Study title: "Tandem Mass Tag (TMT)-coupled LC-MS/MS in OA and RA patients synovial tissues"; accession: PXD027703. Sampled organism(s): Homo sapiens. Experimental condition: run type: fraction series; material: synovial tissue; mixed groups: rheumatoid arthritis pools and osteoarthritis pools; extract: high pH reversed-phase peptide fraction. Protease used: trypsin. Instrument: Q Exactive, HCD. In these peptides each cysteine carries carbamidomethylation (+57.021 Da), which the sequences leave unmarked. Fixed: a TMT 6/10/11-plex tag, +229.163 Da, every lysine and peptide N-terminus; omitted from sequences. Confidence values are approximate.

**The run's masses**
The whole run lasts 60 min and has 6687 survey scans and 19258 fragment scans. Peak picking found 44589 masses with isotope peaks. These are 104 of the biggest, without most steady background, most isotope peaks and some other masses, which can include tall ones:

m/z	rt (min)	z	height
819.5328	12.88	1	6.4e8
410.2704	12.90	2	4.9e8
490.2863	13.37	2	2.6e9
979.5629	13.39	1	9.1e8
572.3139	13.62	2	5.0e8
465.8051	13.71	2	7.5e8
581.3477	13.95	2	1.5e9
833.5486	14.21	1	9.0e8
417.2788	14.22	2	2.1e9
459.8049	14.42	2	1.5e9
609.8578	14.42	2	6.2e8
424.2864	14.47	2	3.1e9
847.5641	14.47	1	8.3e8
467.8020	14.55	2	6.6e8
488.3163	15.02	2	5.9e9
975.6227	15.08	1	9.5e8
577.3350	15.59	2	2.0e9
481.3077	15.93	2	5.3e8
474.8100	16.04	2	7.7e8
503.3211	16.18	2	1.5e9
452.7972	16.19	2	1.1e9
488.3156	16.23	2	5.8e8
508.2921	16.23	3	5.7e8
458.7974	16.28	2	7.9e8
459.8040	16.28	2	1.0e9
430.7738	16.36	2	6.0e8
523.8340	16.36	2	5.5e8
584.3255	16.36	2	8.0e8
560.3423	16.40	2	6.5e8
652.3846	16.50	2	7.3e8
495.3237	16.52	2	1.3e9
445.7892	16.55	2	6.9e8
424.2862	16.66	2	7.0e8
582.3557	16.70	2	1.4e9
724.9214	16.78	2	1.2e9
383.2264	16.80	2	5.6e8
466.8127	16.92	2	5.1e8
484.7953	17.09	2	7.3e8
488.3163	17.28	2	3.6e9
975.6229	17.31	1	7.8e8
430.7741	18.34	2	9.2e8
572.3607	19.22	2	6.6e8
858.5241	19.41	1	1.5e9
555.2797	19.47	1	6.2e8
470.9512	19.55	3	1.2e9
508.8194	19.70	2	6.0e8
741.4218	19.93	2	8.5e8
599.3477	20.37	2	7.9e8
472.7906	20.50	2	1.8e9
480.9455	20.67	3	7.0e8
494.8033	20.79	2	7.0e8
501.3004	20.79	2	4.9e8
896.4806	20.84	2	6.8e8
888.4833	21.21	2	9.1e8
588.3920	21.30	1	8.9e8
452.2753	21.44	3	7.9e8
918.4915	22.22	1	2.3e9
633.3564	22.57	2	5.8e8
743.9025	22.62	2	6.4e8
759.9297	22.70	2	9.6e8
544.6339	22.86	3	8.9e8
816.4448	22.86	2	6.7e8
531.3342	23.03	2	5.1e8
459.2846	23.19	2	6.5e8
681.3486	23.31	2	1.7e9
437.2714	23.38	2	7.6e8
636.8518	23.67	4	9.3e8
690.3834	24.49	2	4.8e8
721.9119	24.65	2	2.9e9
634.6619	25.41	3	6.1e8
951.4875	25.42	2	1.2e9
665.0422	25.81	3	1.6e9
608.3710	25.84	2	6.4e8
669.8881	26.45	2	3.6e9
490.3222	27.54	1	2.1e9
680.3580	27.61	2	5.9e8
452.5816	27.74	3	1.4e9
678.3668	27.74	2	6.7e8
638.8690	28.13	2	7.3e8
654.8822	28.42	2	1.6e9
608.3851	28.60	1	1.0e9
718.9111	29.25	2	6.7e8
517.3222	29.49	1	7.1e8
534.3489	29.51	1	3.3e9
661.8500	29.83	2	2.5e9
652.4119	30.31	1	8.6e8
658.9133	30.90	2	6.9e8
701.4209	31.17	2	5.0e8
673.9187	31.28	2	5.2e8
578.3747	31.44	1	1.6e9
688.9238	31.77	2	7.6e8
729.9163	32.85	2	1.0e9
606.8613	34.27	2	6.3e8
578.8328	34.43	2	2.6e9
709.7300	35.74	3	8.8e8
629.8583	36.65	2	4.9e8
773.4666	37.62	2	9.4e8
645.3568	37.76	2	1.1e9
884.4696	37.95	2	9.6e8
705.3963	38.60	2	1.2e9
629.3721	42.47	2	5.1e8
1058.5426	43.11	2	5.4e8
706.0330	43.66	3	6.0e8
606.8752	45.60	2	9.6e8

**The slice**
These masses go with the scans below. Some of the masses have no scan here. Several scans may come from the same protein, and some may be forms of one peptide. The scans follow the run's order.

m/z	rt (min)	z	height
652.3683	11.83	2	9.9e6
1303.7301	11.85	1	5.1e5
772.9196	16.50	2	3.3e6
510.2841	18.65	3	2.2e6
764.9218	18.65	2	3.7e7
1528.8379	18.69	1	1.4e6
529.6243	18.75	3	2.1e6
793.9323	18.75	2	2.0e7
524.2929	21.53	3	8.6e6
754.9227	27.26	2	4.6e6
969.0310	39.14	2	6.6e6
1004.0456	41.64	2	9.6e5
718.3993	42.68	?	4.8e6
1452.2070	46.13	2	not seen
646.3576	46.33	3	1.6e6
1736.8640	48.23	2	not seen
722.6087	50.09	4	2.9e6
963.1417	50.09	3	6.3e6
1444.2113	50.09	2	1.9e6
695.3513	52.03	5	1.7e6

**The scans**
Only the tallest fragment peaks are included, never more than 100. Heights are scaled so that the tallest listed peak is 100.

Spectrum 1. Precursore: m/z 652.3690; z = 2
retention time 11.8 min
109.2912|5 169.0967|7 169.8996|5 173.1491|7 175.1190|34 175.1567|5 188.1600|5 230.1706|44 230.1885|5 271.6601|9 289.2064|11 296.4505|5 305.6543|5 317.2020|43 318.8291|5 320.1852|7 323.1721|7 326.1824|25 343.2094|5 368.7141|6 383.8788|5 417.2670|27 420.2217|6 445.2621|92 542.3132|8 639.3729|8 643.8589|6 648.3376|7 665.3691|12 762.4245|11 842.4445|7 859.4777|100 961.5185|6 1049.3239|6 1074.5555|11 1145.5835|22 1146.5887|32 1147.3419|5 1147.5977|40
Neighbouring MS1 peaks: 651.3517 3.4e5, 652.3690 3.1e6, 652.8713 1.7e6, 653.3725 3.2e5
Peak identities:
m/z 175.12: y1 +R
m/z 343.21: y3 +PA
m/z 665.37: y6 +PPQ
m/z 762.42: y7 +P
m/z 859.48: y8 +P
m/z 317.20: b1 +S
m/z 445.26: b2 +Q
m/z 542.31: b3 +P
m/z 639.37: b4 +P
m/z 326.18: y3-NH3
m/z 842.44: y8-NH3
m/z 289.21: a1
m/z 417.27: a2
m/z 643.86: prec-NH3²⁺
m/z 169.10: int(PA)
m/z 323.17: int(QPP)
m/z 420.22: int(QPPP)
m/z 230.17: tag ion
Sequence: SQPPPPQPAR, very strong
Source protein: Collagen alpha-3(VI) chain (COL6A3, P12111)

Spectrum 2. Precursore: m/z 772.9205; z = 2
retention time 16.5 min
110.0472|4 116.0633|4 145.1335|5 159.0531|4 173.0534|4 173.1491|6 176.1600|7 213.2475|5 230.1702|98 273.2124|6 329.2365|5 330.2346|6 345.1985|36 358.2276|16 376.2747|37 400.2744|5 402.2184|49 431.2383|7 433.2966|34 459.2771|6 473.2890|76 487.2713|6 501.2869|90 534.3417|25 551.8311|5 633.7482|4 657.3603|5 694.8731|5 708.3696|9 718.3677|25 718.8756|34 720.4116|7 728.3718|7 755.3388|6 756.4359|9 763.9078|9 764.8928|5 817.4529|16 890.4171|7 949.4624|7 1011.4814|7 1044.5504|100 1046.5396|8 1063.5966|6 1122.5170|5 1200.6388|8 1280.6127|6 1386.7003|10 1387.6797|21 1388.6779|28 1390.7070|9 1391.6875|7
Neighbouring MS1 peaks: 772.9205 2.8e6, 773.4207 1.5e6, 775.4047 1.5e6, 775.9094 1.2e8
Peak identities:
m/z 376.27: y1 +K
m/z 433.30: y2 +G
m/z 534.34: y3 +T
m/z 720.41: y5 +GE
m/z 817.45: y6 +P
m/z 1044.55: y9 +P(ox)GG
m/z 1200.64: y11 +GV
m/z 345.20: b1 +D
m/z 402.22: b2 +G
m/z 501.29: b3 +V
m/z 728.37: b6 +P(ox)GG
m/z 1011.48: b9 +PGE
m/z 473.29: a3
m/z 763.91: prec-H2O²⁺
m/z 230.17: tag ion
Sequence: DGVP(ox)GGPGETGK, moderate
Source protein: Collagen alpha-3(VI) chain (COL6A3, P12111), if the peptide is right

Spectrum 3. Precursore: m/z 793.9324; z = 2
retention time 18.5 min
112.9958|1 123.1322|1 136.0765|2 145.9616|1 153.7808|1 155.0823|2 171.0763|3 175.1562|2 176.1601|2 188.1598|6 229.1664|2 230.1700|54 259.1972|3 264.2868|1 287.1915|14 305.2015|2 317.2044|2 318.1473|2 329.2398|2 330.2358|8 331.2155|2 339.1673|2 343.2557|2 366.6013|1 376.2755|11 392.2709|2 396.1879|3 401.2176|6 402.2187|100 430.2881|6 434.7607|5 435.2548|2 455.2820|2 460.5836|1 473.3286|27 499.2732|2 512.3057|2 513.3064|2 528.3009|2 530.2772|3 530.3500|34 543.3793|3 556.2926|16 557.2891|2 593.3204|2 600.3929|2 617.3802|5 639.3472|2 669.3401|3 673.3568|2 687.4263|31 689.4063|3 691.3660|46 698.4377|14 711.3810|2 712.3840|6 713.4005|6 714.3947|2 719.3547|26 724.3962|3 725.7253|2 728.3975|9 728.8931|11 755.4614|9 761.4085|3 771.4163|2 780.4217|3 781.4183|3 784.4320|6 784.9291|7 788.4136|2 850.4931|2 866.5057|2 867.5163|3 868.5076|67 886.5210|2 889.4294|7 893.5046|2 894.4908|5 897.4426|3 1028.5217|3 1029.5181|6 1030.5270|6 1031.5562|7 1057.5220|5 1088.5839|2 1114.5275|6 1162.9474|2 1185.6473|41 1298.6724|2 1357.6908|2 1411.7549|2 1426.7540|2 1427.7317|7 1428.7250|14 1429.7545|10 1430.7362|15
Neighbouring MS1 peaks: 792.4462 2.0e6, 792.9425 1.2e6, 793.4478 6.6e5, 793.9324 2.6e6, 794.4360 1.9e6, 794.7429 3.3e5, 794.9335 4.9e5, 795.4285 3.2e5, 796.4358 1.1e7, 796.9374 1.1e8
Peak identities:
m/z 376.28: y1 +K
m/z 473.33: y2 +P
m/z 530.35: y3 +G
m/z 698.44: y5 +PA
m/z 755.46: y6 +G
m/z 868.51: y7 +P(ox)
m/z 434.76: y7²⁺
m/z 1088.58: y9 +GY
m/z 1185.65: y10 +P
m/z 593.32: y10²⁺
m/z 287.19: b1 +G
m/z 402.22: b2 +D
m/z 499.27: b3 +P
m/z 556.29: b4 +G
m/z 719.35: b5 +Y
m/z 889.43: b7 +P(ox)G
m/z 1057.52: b9 +PA
m/z 1114.53: b10 +G
m/z 259.20: a1
m/z 528.30: a4
m/z 691.37: a5
m/z 1029.52: a9
m/z 784.93: prec-H2O²⁺
m/z 155.08: int(PG)
m/z 171.08: int(P(ox)G)
m/z 318.15: int(PGY)
m/z 339.17: int(P(ox)GPA)
m/z 396.19: int(P(ox)GPAG)
m/z 136.08: imm. Y
m/z 230.17: tag ion
m/z 1030.53: a9 M+1
Sequence: GDPGYP(ox)GPAGPK, strong
Source protein: Collagen alpha-3(VI) chain (COL6A3, P12111)

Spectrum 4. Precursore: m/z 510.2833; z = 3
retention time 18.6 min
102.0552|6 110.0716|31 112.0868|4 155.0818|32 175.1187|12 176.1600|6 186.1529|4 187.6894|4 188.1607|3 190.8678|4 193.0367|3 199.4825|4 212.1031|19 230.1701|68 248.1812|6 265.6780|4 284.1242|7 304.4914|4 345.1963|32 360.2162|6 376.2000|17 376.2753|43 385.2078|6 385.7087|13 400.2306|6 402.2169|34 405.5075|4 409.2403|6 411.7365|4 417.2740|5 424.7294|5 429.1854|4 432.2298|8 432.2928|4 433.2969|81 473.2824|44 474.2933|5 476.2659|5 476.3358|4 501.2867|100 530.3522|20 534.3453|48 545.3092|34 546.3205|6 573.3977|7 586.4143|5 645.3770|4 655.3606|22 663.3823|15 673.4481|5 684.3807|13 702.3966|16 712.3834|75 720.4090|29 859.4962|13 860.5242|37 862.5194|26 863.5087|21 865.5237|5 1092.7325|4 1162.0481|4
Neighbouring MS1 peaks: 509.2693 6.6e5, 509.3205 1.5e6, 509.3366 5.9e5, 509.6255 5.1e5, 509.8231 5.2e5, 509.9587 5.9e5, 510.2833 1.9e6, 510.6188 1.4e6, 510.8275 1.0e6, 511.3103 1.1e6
Peak identities:
m/z 376.28: y1 +K
m/z 433.30: y2 +G
m/z 534.35: y3 +T
m/z 663.38: y4 +E
m/z 720.41: y5 +G
m/z 345.20: b1 +D
m/z 402.22: b2 +G
m/z 501.29: b3 +V
m/z 655.36: b5 +PG
m/z 712.38: b6 +G
m/z 645.38: y4-H2O
m/z 702.40: y5-H2O
m/z 400.23: y6-H2O²⁺
m/z 155.08: int(PG)
m/z 212.10: int(PGG)
m/z 284.12: int(PGE)
m/z 102.06: imm. E
m/z 230.17: tag ion
Sequence: DGVPGGPGETGK, very strong
Source protein: Collagen alpha-3(VI) chain (COL6A3, P12111)

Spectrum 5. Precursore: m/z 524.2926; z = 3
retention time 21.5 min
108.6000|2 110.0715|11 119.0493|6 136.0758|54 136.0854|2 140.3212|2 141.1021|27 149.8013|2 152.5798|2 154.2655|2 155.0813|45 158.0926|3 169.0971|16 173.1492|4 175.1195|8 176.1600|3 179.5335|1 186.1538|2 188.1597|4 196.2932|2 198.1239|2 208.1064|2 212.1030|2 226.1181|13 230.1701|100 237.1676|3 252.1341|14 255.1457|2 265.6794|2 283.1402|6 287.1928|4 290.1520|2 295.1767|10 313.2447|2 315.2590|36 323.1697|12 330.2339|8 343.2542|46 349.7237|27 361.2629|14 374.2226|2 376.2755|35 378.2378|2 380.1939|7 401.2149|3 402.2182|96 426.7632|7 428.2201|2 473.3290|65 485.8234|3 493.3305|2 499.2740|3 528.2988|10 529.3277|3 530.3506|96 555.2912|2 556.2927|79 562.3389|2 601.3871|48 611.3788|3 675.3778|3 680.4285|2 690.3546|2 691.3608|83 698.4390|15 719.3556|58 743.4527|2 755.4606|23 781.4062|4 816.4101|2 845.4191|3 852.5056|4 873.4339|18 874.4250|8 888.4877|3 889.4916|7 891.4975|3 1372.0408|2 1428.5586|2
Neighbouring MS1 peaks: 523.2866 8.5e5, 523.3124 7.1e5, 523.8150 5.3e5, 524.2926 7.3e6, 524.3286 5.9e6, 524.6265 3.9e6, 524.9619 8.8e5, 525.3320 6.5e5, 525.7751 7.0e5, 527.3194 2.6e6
Relative to scan 3, the neutral mass is about 15.99 Da lighter. The peaks in common include that scan's b3, b4, b5, y1, y2, y3, y5 and y6. Shifted by that mass, divided by the ion's charge: scan 3's b7 to 873.43, y7 to 852.51, y7²⁺ to 426.76.
Peak identities:
m/z 376.28: y1 +K
m/z 473.33: y2 +P
m/z 237.17: y2²⁺
m/z 530.35: y3 +G
m/z 265.68: y3²⁺
m/z 601.39: y4 +A
m/z 698.44: y5 +P
m/z 349.72: y5²⁺
m/z 755.46: y6 +G
m/z 378.24: y6²⁺
m/z 852.51: y7 +P
m/z 426.76: y7²⁺
m/z 287.19: b1 +G
m/z 402.22: b2 +D
m/z 499.27: b3 +P
m/z 556.29: b4 +G
m/z 719.36: b5 +Y
m/z 816.41: b6 +P
m/z 873.43: b7 +G
m/z 374.22: a2
m/z 528.30: a4
m/z 691.36: a5
m/z 141.10: int(PA-CO)
m/z 155.08: int(PG)
m/z 169.10: int(PA)
m/z 226.12: int(GPA)
m/z 252.13: int(PGP)
m/z 283.14: int(GPAG)
m/z 323.17: int(PGPA)
m/z 380.19: int(PGPAG)
m/z 136.08: imm. Y
m/z 230.17: tag ion
Sequence: GDPGYPGPAGPK, very strong
Source protein: Collagen alpha-3(VI) chain (COL6A3, P12111)

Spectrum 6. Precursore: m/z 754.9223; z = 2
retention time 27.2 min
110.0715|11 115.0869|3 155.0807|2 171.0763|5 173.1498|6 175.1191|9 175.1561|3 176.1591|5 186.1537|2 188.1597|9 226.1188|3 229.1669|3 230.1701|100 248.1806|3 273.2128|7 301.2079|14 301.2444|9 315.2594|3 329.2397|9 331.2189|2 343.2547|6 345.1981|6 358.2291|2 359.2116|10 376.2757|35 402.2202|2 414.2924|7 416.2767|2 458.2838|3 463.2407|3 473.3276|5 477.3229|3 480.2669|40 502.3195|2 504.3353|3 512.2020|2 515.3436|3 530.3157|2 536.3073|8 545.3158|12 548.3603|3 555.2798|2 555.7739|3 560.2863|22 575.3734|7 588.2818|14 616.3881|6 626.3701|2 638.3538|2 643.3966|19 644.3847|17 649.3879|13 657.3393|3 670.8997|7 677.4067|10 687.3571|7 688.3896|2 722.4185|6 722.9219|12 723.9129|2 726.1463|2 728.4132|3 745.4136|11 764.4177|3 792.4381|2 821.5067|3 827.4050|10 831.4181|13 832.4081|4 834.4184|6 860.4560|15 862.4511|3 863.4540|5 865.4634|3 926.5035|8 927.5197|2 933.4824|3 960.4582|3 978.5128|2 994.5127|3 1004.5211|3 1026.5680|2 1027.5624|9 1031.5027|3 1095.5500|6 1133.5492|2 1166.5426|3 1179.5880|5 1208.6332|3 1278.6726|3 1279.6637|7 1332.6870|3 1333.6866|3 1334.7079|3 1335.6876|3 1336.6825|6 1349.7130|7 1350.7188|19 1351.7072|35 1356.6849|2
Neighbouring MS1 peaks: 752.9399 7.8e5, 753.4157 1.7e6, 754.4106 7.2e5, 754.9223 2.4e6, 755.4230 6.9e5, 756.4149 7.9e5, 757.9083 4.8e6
Peak identities:
m/z 376.28: y1 +K
m/z 536.31: y2 +C
m/z 649.39: y3 +I
m/z 764.42: y4 +D
m/z 865.46: y5 +T
m/z 994.51: y6 +E
m/z 1095.55: y7 +T
m/z 1208.63: y8 +L
m/z 301.21: b1 +A
m/z 414.29: b2 +L
m/z 515.34: b3 +T
m/z 644.38: b4 +E
m/z 860.46: b6 +TD
m/z 1133.55: b8 +IC
m/z 626.37: b4-H2O
m/z 273.21: a1
m/z 616.39: a4
m/z 230.17: tag ion
Sequence: ALTETDICK, very strong
Source protein: Collagen alpha-3(VI) chain (COL6A3, P12111)

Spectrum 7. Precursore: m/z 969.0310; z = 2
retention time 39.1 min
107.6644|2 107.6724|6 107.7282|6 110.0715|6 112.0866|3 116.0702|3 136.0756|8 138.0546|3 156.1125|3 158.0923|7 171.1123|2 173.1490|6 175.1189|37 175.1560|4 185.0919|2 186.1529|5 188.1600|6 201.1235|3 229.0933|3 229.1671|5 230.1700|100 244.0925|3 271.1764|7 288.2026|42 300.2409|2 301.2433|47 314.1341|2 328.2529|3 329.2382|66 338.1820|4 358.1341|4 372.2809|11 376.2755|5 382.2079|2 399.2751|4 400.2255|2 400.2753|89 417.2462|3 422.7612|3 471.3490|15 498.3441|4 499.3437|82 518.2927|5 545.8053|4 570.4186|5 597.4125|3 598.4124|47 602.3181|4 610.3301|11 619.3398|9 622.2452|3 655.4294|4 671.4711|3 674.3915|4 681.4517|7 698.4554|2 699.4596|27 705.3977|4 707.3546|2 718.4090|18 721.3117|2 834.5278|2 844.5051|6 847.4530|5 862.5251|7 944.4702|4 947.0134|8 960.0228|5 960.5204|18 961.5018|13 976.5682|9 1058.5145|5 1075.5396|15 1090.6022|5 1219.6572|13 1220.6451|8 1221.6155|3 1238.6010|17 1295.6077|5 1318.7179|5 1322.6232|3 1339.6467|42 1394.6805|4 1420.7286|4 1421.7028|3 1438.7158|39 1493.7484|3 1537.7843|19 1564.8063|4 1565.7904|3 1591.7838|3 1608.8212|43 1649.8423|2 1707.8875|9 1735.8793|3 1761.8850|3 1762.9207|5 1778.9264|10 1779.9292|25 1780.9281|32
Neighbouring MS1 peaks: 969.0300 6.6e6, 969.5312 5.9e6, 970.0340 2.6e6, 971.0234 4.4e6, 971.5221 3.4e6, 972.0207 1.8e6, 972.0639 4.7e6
Peak identities:
m/z 175.12: y1 +R
m/z 288.20: y2 +I
m/z 417.25: y3 +E
m/z 518.29: y4 +T
m/z 619.34: y5 +T
m/z 718.41: y6 +V
m/z 847.45: y7 +E
m/z 961.50: y8 +N
m/z 1075.54: y9 +N
m/z 1238.60: y10 +Y
m/z 1339.65: y11 +T
m/z 1438.72: y12 +V
m/z 1537.78: y13 +V
m/z 1608.82: y14 +A
m/z 329.24: b1 +V
m/z 400.28: b2 +A
m/z 499.34: b3 +V
m/z 598.41: b4 +V
m/z 699.46: b5 +T
m/z 862.53: b6 +Y
m/z 976.57: b7 +N
m/z 1090.60: b8 +N
m/z 1219.66: b9 +E
m/z 1318.72: b10 +V
m/z 1649.84: b13 +TTE
m/z 158.09: y1-NH3
m/z 271.18: y2-NH3
m/z 602.32: y5-NH3
m/z 944.47: y8-NH3
m/z 1058.51: y9-NH3
m/z 1322.62: y11-NH3
m/z 1591.78: y14-NH3
m/z 681.45: b5-H2O
m/z 844.51: b6-H2O
m/z 301.24: a1
m/z 372.28: a2
m/z 471.35: a3
m/z 570.42: a4
m/z 834.53: a6
m/z 960.02: prec-H2O²⁺
m/z 960.52: prec-NH3²⁺
m/z 171.11: int(AV)
m/z 201.12: int(VT)
m/z 229.09: int(NN)
m/z 244.09: int(NE)
m/z 358.13: int(NNE)
m/z 112.09: imm. R-NH3
m/z 136.08: imm. Y
m/z 230.17: tag ion
Sequence: VAVVTYNNEVTTEIR, very strong
Source protein: Collagen alpha-3(VI) chain (COL6A3, P12111)

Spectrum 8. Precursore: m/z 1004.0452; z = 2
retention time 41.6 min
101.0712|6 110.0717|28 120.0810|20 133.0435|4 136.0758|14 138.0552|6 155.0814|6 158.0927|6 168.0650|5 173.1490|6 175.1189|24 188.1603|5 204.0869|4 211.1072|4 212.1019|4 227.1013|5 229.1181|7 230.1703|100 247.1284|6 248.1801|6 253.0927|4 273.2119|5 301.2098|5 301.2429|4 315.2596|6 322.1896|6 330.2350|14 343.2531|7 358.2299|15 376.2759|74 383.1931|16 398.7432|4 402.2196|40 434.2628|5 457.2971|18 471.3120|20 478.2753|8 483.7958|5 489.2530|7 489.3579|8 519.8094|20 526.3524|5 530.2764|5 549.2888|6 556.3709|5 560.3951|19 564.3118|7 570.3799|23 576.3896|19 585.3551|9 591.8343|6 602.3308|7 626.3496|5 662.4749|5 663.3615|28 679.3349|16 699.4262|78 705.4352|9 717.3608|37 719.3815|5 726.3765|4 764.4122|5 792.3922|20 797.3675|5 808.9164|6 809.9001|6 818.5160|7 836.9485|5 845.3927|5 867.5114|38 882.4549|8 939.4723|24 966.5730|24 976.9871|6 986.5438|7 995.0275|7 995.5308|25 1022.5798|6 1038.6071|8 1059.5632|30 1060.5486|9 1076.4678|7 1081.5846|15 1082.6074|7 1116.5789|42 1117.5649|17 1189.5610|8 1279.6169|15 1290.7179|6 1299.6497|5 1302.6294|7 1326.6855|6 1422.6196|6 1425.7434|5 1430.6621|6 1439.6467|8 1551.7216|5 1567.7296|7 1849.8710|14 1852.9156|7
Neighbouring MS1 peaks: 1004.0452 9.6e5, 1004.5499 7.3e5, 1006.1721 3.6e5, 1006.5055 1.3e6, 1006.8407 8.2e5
Peak identities:
m/z 376.28: y1 +K
m/z 489.36: y2 +I
m/z 576.39: y3 +S
m/z 705.44: y4 +Q(deam)
m/z 818.52: y5 +I
m/z 1290.72: y9
m/z 402.22: b2 +GD
m/z 489.25: b3 +S
m/z 602.33: b4 +I
m/z 717.36: b5 +D
m/z 1076.47: b8 +QCA
m/z 1189.56: b9 +L
m/z 995.03: prec-H2O²⁺
m/z 995.53: prec-NH3²⁺
m/z 101.07: imm. Q
m/z 133.04: imm. C(cam)
m/z 230.17: tag ion
Sequence: GDSIDQCALIQ(deam)SIK, very strong
Source protein: Collagen alpha-3(VI) chain (COL6A3, P12111)

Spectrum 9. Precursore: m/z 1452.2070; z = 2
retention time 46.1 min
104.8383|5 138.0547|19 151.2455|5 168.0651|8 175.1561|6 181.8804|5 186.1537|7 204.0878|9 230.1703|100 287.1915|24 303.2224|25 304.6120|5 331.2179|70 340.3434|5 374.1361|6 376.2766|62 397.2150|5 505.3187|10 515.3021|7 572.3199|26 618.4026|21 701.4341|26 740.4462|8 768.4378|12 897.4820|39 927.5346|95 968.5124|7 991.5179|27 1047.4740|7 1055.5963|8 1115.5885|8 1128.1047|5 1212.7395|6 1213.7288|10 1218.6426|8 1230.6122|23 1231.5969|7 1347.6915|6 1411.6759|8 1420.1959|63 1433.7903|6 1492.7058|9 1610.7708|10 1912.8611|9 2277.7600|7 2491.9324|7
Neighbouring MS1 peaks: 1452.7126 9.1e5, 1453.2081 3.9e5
Peak identities:
m/z 376.28: y1 +K
m/z 505.32: y2 +E
m/z 618.40: y3 +L
m/z 991.52: y6 +PEM(ox)
m/z 1411.68: y9 +EYQ
m/z 331.22: b1 +T
m/z 515.30: b3 +PS
m/z 572.32: b4 +G
m/z 768.44: b6 +PV
m/z 897.48: b7 +E
m/z 968.51: b8 +A
m/z 1115.59: b9 +F
m/z 1230.61: b10 +D
m/z 1492.71: b12 +FD
m/z 1912.86: b15 +EYQ
m/z 701.43: y4-CH4SO
m/z 927.53: y6-CH4SO
m/z 1218.64: y8-CH4SO
m/z 1347.69: y9-CH4SO
m/z 303.22: a1
m/z 740.45: a6
m/z 1420.20: prec-CH4SO²⁺
m/z 374.14: int(PEM(ox))
m/z 230.17: tag ion
Sequence: TPSGPVEAFDFDEYQPEM(ox)LEK, moderate; else TPSGPVEAFDFDEYQP(ox)EMLEK, very weak
The peaks do not settle the modification site.
Source protein: Collagen alpha-3(VI) chain (COL6A3, P12111)

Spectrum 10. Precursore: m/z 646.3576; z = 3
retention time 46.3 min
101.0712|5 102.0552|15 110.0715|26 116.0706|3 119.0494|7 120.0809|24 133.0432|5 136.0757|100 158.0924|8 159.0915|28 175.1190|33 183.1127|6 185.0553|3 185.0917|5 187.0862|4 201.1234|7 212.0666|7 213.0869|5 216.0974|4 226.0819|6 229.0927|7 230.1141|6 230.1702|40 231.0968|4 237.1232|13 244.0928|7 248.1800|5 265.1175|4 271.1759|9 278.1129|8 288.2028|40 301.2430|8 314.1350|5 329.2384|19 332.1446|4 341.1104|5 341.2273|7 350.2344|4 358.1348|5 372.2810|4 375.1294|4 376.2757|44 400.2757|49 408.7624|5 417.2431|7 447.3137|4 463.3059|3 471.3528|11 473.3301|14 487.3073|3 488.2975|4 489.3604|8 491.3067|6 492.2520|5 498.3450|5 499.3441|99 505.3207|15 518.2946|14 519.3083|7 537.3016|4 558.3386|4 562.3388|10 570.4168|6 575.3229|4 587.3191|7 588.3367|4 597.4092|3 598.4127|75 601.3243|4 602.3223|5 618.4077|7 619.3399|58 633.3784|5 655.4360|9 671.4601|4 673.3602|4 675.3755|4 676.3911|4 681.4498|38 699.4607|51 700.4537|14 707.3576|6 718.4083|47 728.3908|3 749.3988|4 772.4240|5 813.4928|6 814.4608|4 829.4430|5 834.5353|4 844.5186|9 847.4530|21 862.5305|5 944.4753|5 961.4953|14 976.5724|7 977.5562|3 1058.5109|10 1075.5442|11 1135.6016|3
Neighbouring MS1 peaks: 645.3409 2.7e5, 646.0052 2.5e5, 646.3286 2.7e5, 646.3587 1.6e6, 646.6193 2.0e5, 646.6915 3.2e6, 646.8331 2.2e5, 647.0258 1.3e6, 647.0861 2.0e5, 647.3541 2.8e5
Same neutral mass as scan 7, in a different charge state, but 7 min later. Shared peaks include that scan's y2, y3, y4, y5, y6, y7, y8 and y9.
Peak identities:
m/z 175.12: y1 +R
m/z 288.20: y2 +I
m/z 417.24: y3 +E
m/z 518.29: y4 +T
m/z 619.34: y5 +T
m/z 718.41: y6 +V
m/z 847.45: y7 +E
m/z 961.50: y8 +N
m/z 1075.54: y9 +N
m/z 329.24: b1 +V
m/z 400.28: b2 +A
m/z 499.34: b3 +V
m/z 598.41: b4 +V
m/z 699.46: b5 +T
m/z 862.53: b6 +Y
m/z 976.57: b7 +N
m/z 158.09: y1-NH3
m/z 271.18: y2-NH3
m/z 601.32: y5-H2O
m/z 829.44: y7-H2O
m/z 944.48: y8-NH3
m/z 1058.51: y9-NH3
m/z 681.45: b5-H2O
m/z 844.52: b6-H2O
m/z 301.24: a1
m/z 372.28: a2
m/z 471.35: a3
m/z 570.42: a4
m/z 183.11: int(VT-H2O)
m/z 201.12: int(VT)
m/z 213.09: int(TE-H2O)
m/z 216.10: int(NE-CO)
m/z 226.08: int(NE-H2O)
m/z 229.09: int(NN)
m/z 231.10: int(TE)
m/z 237.12: int(TY-CO)
m/z 244.09: int(NE)
m/z 265.12: int(TY)
m/z 278.11: int(YN)
m/z 314.14: int(TTE-H2O)
m/z 332.14: int(TTE)
m/z 358.13: int(NNE)
m/z 102.06: imm. E
m/z 136.08: imm. Y
m/z 230.17: tag ion
Sequence: VAVVTYNNEVTTEIR, very strong
Source protein: Collagen alpha-3(VI) chain (COL6A3, P12111)

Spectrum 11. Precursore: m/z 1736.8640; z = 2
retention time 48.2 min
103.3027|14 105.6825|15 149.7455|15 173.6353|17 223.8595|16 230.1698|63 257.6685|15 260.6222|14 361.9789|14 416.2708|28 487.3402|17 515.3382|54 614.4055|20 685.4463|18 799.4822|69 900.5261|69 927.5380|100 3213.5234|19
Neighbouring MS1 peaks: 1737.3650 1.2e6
Peak identities:
m/z 416.27: b2 +VS
m/z 515.34: b3 +V
m/z 614.41: b4 +V
m/z 685.45: b5 +A
m/z 799.48: b6 +N
m/z 900.53: b7 +T
m/z 927.54: y6-CH4SO
m/z 487.34: a3
m/z 230.17: tag ion
Sequence: VSVVANTPSGPVEAFDFDEYQPEM(ox)LEK, weak
Source protein: Collagen alpha-3(VI) chain (COL6A3, P12111), if the peptide is right

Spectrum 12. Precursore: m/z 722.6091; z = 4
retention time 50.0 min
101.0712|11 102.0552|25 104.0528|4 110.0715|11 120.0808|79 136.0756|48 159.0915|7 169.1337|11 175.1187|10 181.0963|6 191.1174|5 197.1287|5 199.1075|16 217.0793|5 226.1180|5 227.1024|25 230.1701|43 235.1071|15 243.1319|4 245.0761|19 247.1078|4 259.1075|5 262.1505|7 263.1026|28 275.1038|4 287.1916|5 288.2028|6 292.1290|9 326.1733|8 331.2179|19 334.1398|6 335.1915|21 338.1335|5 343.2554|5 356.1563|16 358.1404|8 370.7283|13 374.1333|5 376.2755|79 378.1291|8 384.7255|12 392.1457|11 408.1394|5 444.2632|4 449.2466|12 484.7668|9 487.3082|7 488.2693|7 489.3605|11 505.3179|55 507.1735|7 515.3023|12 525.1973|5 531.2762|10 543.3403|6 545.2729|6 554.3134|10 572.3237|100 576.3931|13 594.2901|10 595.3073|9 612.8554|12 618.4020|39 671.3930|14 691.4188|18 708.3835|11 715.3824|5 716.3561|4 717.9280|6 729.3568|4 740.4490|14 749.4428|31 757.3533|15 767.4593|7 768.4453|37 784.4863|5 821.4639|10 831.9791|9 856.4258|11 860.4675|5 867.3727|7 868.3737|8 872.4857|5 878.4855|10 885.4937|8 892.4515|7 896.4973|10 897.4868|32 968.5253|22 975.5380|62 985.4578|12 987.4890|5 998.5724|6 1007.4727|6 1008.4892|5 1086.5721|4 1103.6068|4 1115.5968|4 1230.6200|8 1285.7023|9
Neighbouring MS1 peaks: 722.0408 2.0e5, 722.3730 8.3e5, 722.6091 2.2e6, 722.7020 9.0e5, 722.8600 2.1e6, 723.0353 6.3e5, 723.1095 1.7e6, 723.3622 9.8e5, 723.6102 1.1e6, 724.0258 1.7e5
Peak identities:
m/z 376.28: y1 +K
m/z 505.32: y2 +E
m/z 618.40: y3 +L
m/z 749.44: y4 +M
m/z 878.49: y5 +E
m/z 975.54: y6 +P
m/z 488.27: y6²⁺
m/z 1103.61: y7 +Q
m/z 331.22: b1 +T
m/z 515.30: b3 +PS
m/z 572.32: b4 +G
m/z 768.45: b6 +PV
m/z 897.49: b7 +E
m/z 968.53: b8 +A
m/z 1115.60: b9 +F
m/z 1230.62: b10 +D
m/z 860.47: y5-H2O
m/z 1086.57: y7-NH3
m/z 554.31: b4-H2O
m/z 487.31: a3
m/z 740.45: a6
m/z 169.13: int(PV-CO)
m/z 197.13: int(PV)
m/z 199.11: int(PE-CO)
m/z 226.12: int(QP)
m/z 227.10: int(PE)
m/z 235.11: int(FD-CO)
m/z 243.13: int(LE)
m/z 245.08: int(DE)
m/z 263.10: int(FD)
m/z 292.13: int(YQ)
m/z 326.17: int(PVE)
m/z 334.14: int(AFD)
m/z 358.14: int(PEM)
m/z 374.13: int(FDE-H2O)
m/z 378.13: int(DFD)
m/z 392.15: int(FDE)
m/z 408.14: int(DEY)
m/z 507.17: int(DFDE)
m/z 525.20: int(FDFD)
m/z 101.07: imm. Q
m/z 102.06: imm. E
m/z 104.05: imm. M
m/z 120.08: imm. F
m/z 136.08: imm. Y
m/z 230.17: tag ion
Sequence: TPSGPVEAFDFDEYQPEMLEK, very strong
Source protein: Collagen alpha-3(VI) chain (COL6A3, P12111)

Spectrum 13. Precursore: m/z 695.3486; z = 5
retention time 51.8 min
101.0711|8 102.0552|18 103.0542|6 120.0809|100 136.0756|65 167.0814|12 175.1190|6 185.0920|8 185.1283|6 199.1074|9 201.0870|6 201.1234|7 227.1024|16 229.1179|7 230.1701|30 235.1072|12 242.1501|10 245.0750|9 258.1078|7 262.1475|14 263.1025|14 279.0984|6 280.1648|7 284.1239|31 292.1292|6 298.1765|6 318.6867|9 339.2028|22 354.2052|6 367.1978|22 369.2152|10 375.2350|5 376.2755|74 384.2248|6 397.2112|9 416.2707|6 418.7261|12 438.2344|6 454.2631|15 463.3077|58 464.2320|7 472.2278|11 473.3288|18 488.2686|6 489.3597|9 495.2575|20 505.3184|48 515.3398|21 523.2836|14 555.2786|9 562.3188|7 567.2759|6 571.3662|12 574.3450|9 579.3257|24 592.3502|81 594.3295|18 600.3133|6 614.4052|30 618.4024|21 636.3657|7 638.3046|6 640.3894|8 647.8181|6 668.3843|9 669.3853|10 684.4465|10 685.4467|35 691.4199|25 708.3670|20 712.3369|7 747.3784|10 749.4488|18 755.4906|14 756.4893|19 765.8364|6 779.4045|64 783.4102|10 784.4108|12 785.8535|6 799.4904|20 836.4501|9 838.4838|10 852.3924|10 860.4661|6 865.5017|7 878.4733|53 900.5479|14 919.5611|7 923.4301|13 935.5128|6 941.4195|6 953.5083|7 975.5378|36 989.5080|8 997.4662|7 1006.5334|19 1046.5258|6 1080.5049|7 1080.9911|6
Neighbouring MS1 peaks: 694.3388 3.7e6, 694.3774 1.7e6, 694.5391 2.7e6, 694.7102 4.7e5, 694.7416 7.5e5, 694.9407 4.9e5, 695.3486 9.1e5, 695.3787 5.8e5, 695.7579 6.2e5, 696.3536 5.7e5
Compared with scan 12, this peptide measures about 585.30 Da heavier. The peaks in common include that scan's y1, y2, y3, y4, y5, y6 and y6²⁺.
Peak identities:
m/z 376.28: y1 +K
m/z 505.32: y2 +E
m/z 618.40: y3 +L
m/z 749.45: y4 +M
m/z 878.47: y5 +E
m/z 975.54: y6 +P
m/z 488.27: y6²⁺
m/z 416.27: b2 +VS
m/z 515.34: b3 +V
m/z 614.41: b4 +V
m/z 685.45: b5 +A
m/z 799.49: b6 +N
m/z 900.55: b7 +T
m/z 860.47: y5-H2O
m/z 258.11: int(P(ox)SG)
m/z 384.22: int(VVAN)
m/z 397.21: int(PVEA)
m/z 101.07: imm. Q
m/z 102.06: imm. E
m/z 120.08: imm. F
m/z 136.08: imm. Y
m/z 230.17: tag ion
Sequence: VSVVANTP(ox)SGPVEAFDFDEYQPEMLEK, moderate; else VSVVANTPSGP(ox)VEAFDFDEYQPEMLEK, very weak
The peaks do not settle the modification site.
Source protein: Collagen alpha-3(VI) chain (COL6A3, P12111)

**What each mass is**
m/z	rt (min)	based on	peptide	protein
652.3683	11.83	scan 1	SQPPPPQPAR	COL6A3
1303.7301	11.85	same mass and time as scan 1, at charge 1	SQPPPPQPAR	COL6A3
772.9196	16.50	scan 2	DGVP(ox)GGPGETGK (uncertain)	COL6A3, if the peptide is right
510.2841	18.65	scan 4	DGVPGGPGETGK	COL6A3
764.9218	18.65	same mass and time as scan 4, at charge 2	DGVPGGPGETGK	COL6A3
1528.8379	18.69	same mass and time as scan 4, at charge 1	DGVPGGPGETGK	COL6A3
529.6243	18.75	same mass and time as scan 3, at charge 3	GDPGYP(ox)GPAGPK	COL6A3
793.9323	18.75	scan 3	GDPGYP(ox)GPAGPK	COL6A3
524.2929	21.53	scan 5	GDPGYPGPAGPK	COL6A3
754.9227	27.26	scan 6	ALTETDICK	COL6A3
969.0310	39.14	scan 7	VAVVTYNNEVTTEIR	COL6A3
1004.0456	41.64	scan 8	GDSIDQCALIQ(deam)SIK	COL6A3
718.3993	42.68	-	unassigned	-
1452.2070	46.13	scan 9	TPSGPVEAFDFDEYQPEM(ox)LEK (site uncertain)	COL6A3
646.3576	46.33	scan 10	VAVVTYNNEVTTEIR	COL6A3
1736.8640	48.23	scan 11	VSVVANTPSGPVEAFDFDEYQPEM(ox)LEK (uncertain)	COL6A3, if the peptide is right
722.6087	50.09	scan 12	TPSGPVEAFDFDEYQPEMLEK	COL6A3
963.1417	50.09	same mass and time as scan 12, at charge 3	TPSGPVEAFDFDEYQPEMLEK	COL6A3
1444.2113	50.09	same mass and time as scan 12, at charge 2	TPSGPVEAFDFDEYQPEMLEK	COL6A3
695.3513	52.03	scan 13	VSVVANTP(ox)SGPVEAFDFDEYQPEMLEK (site uncertain)	COL6A3

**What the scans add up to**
- Scans 1, 3, 4, 5, 6, 7, 8, 9, 10, 12 and 13: 8 peptides of Collagen alpha-3(VI) chain (COL6A3, P12111). These scans cover residues 1887-1913, 2185-2196, 2356-2367, 2371-2384, 2445-2459, 3079-3088 and 3105-3113 of its 3177 residues. Scans 2 and 11 may belong here too.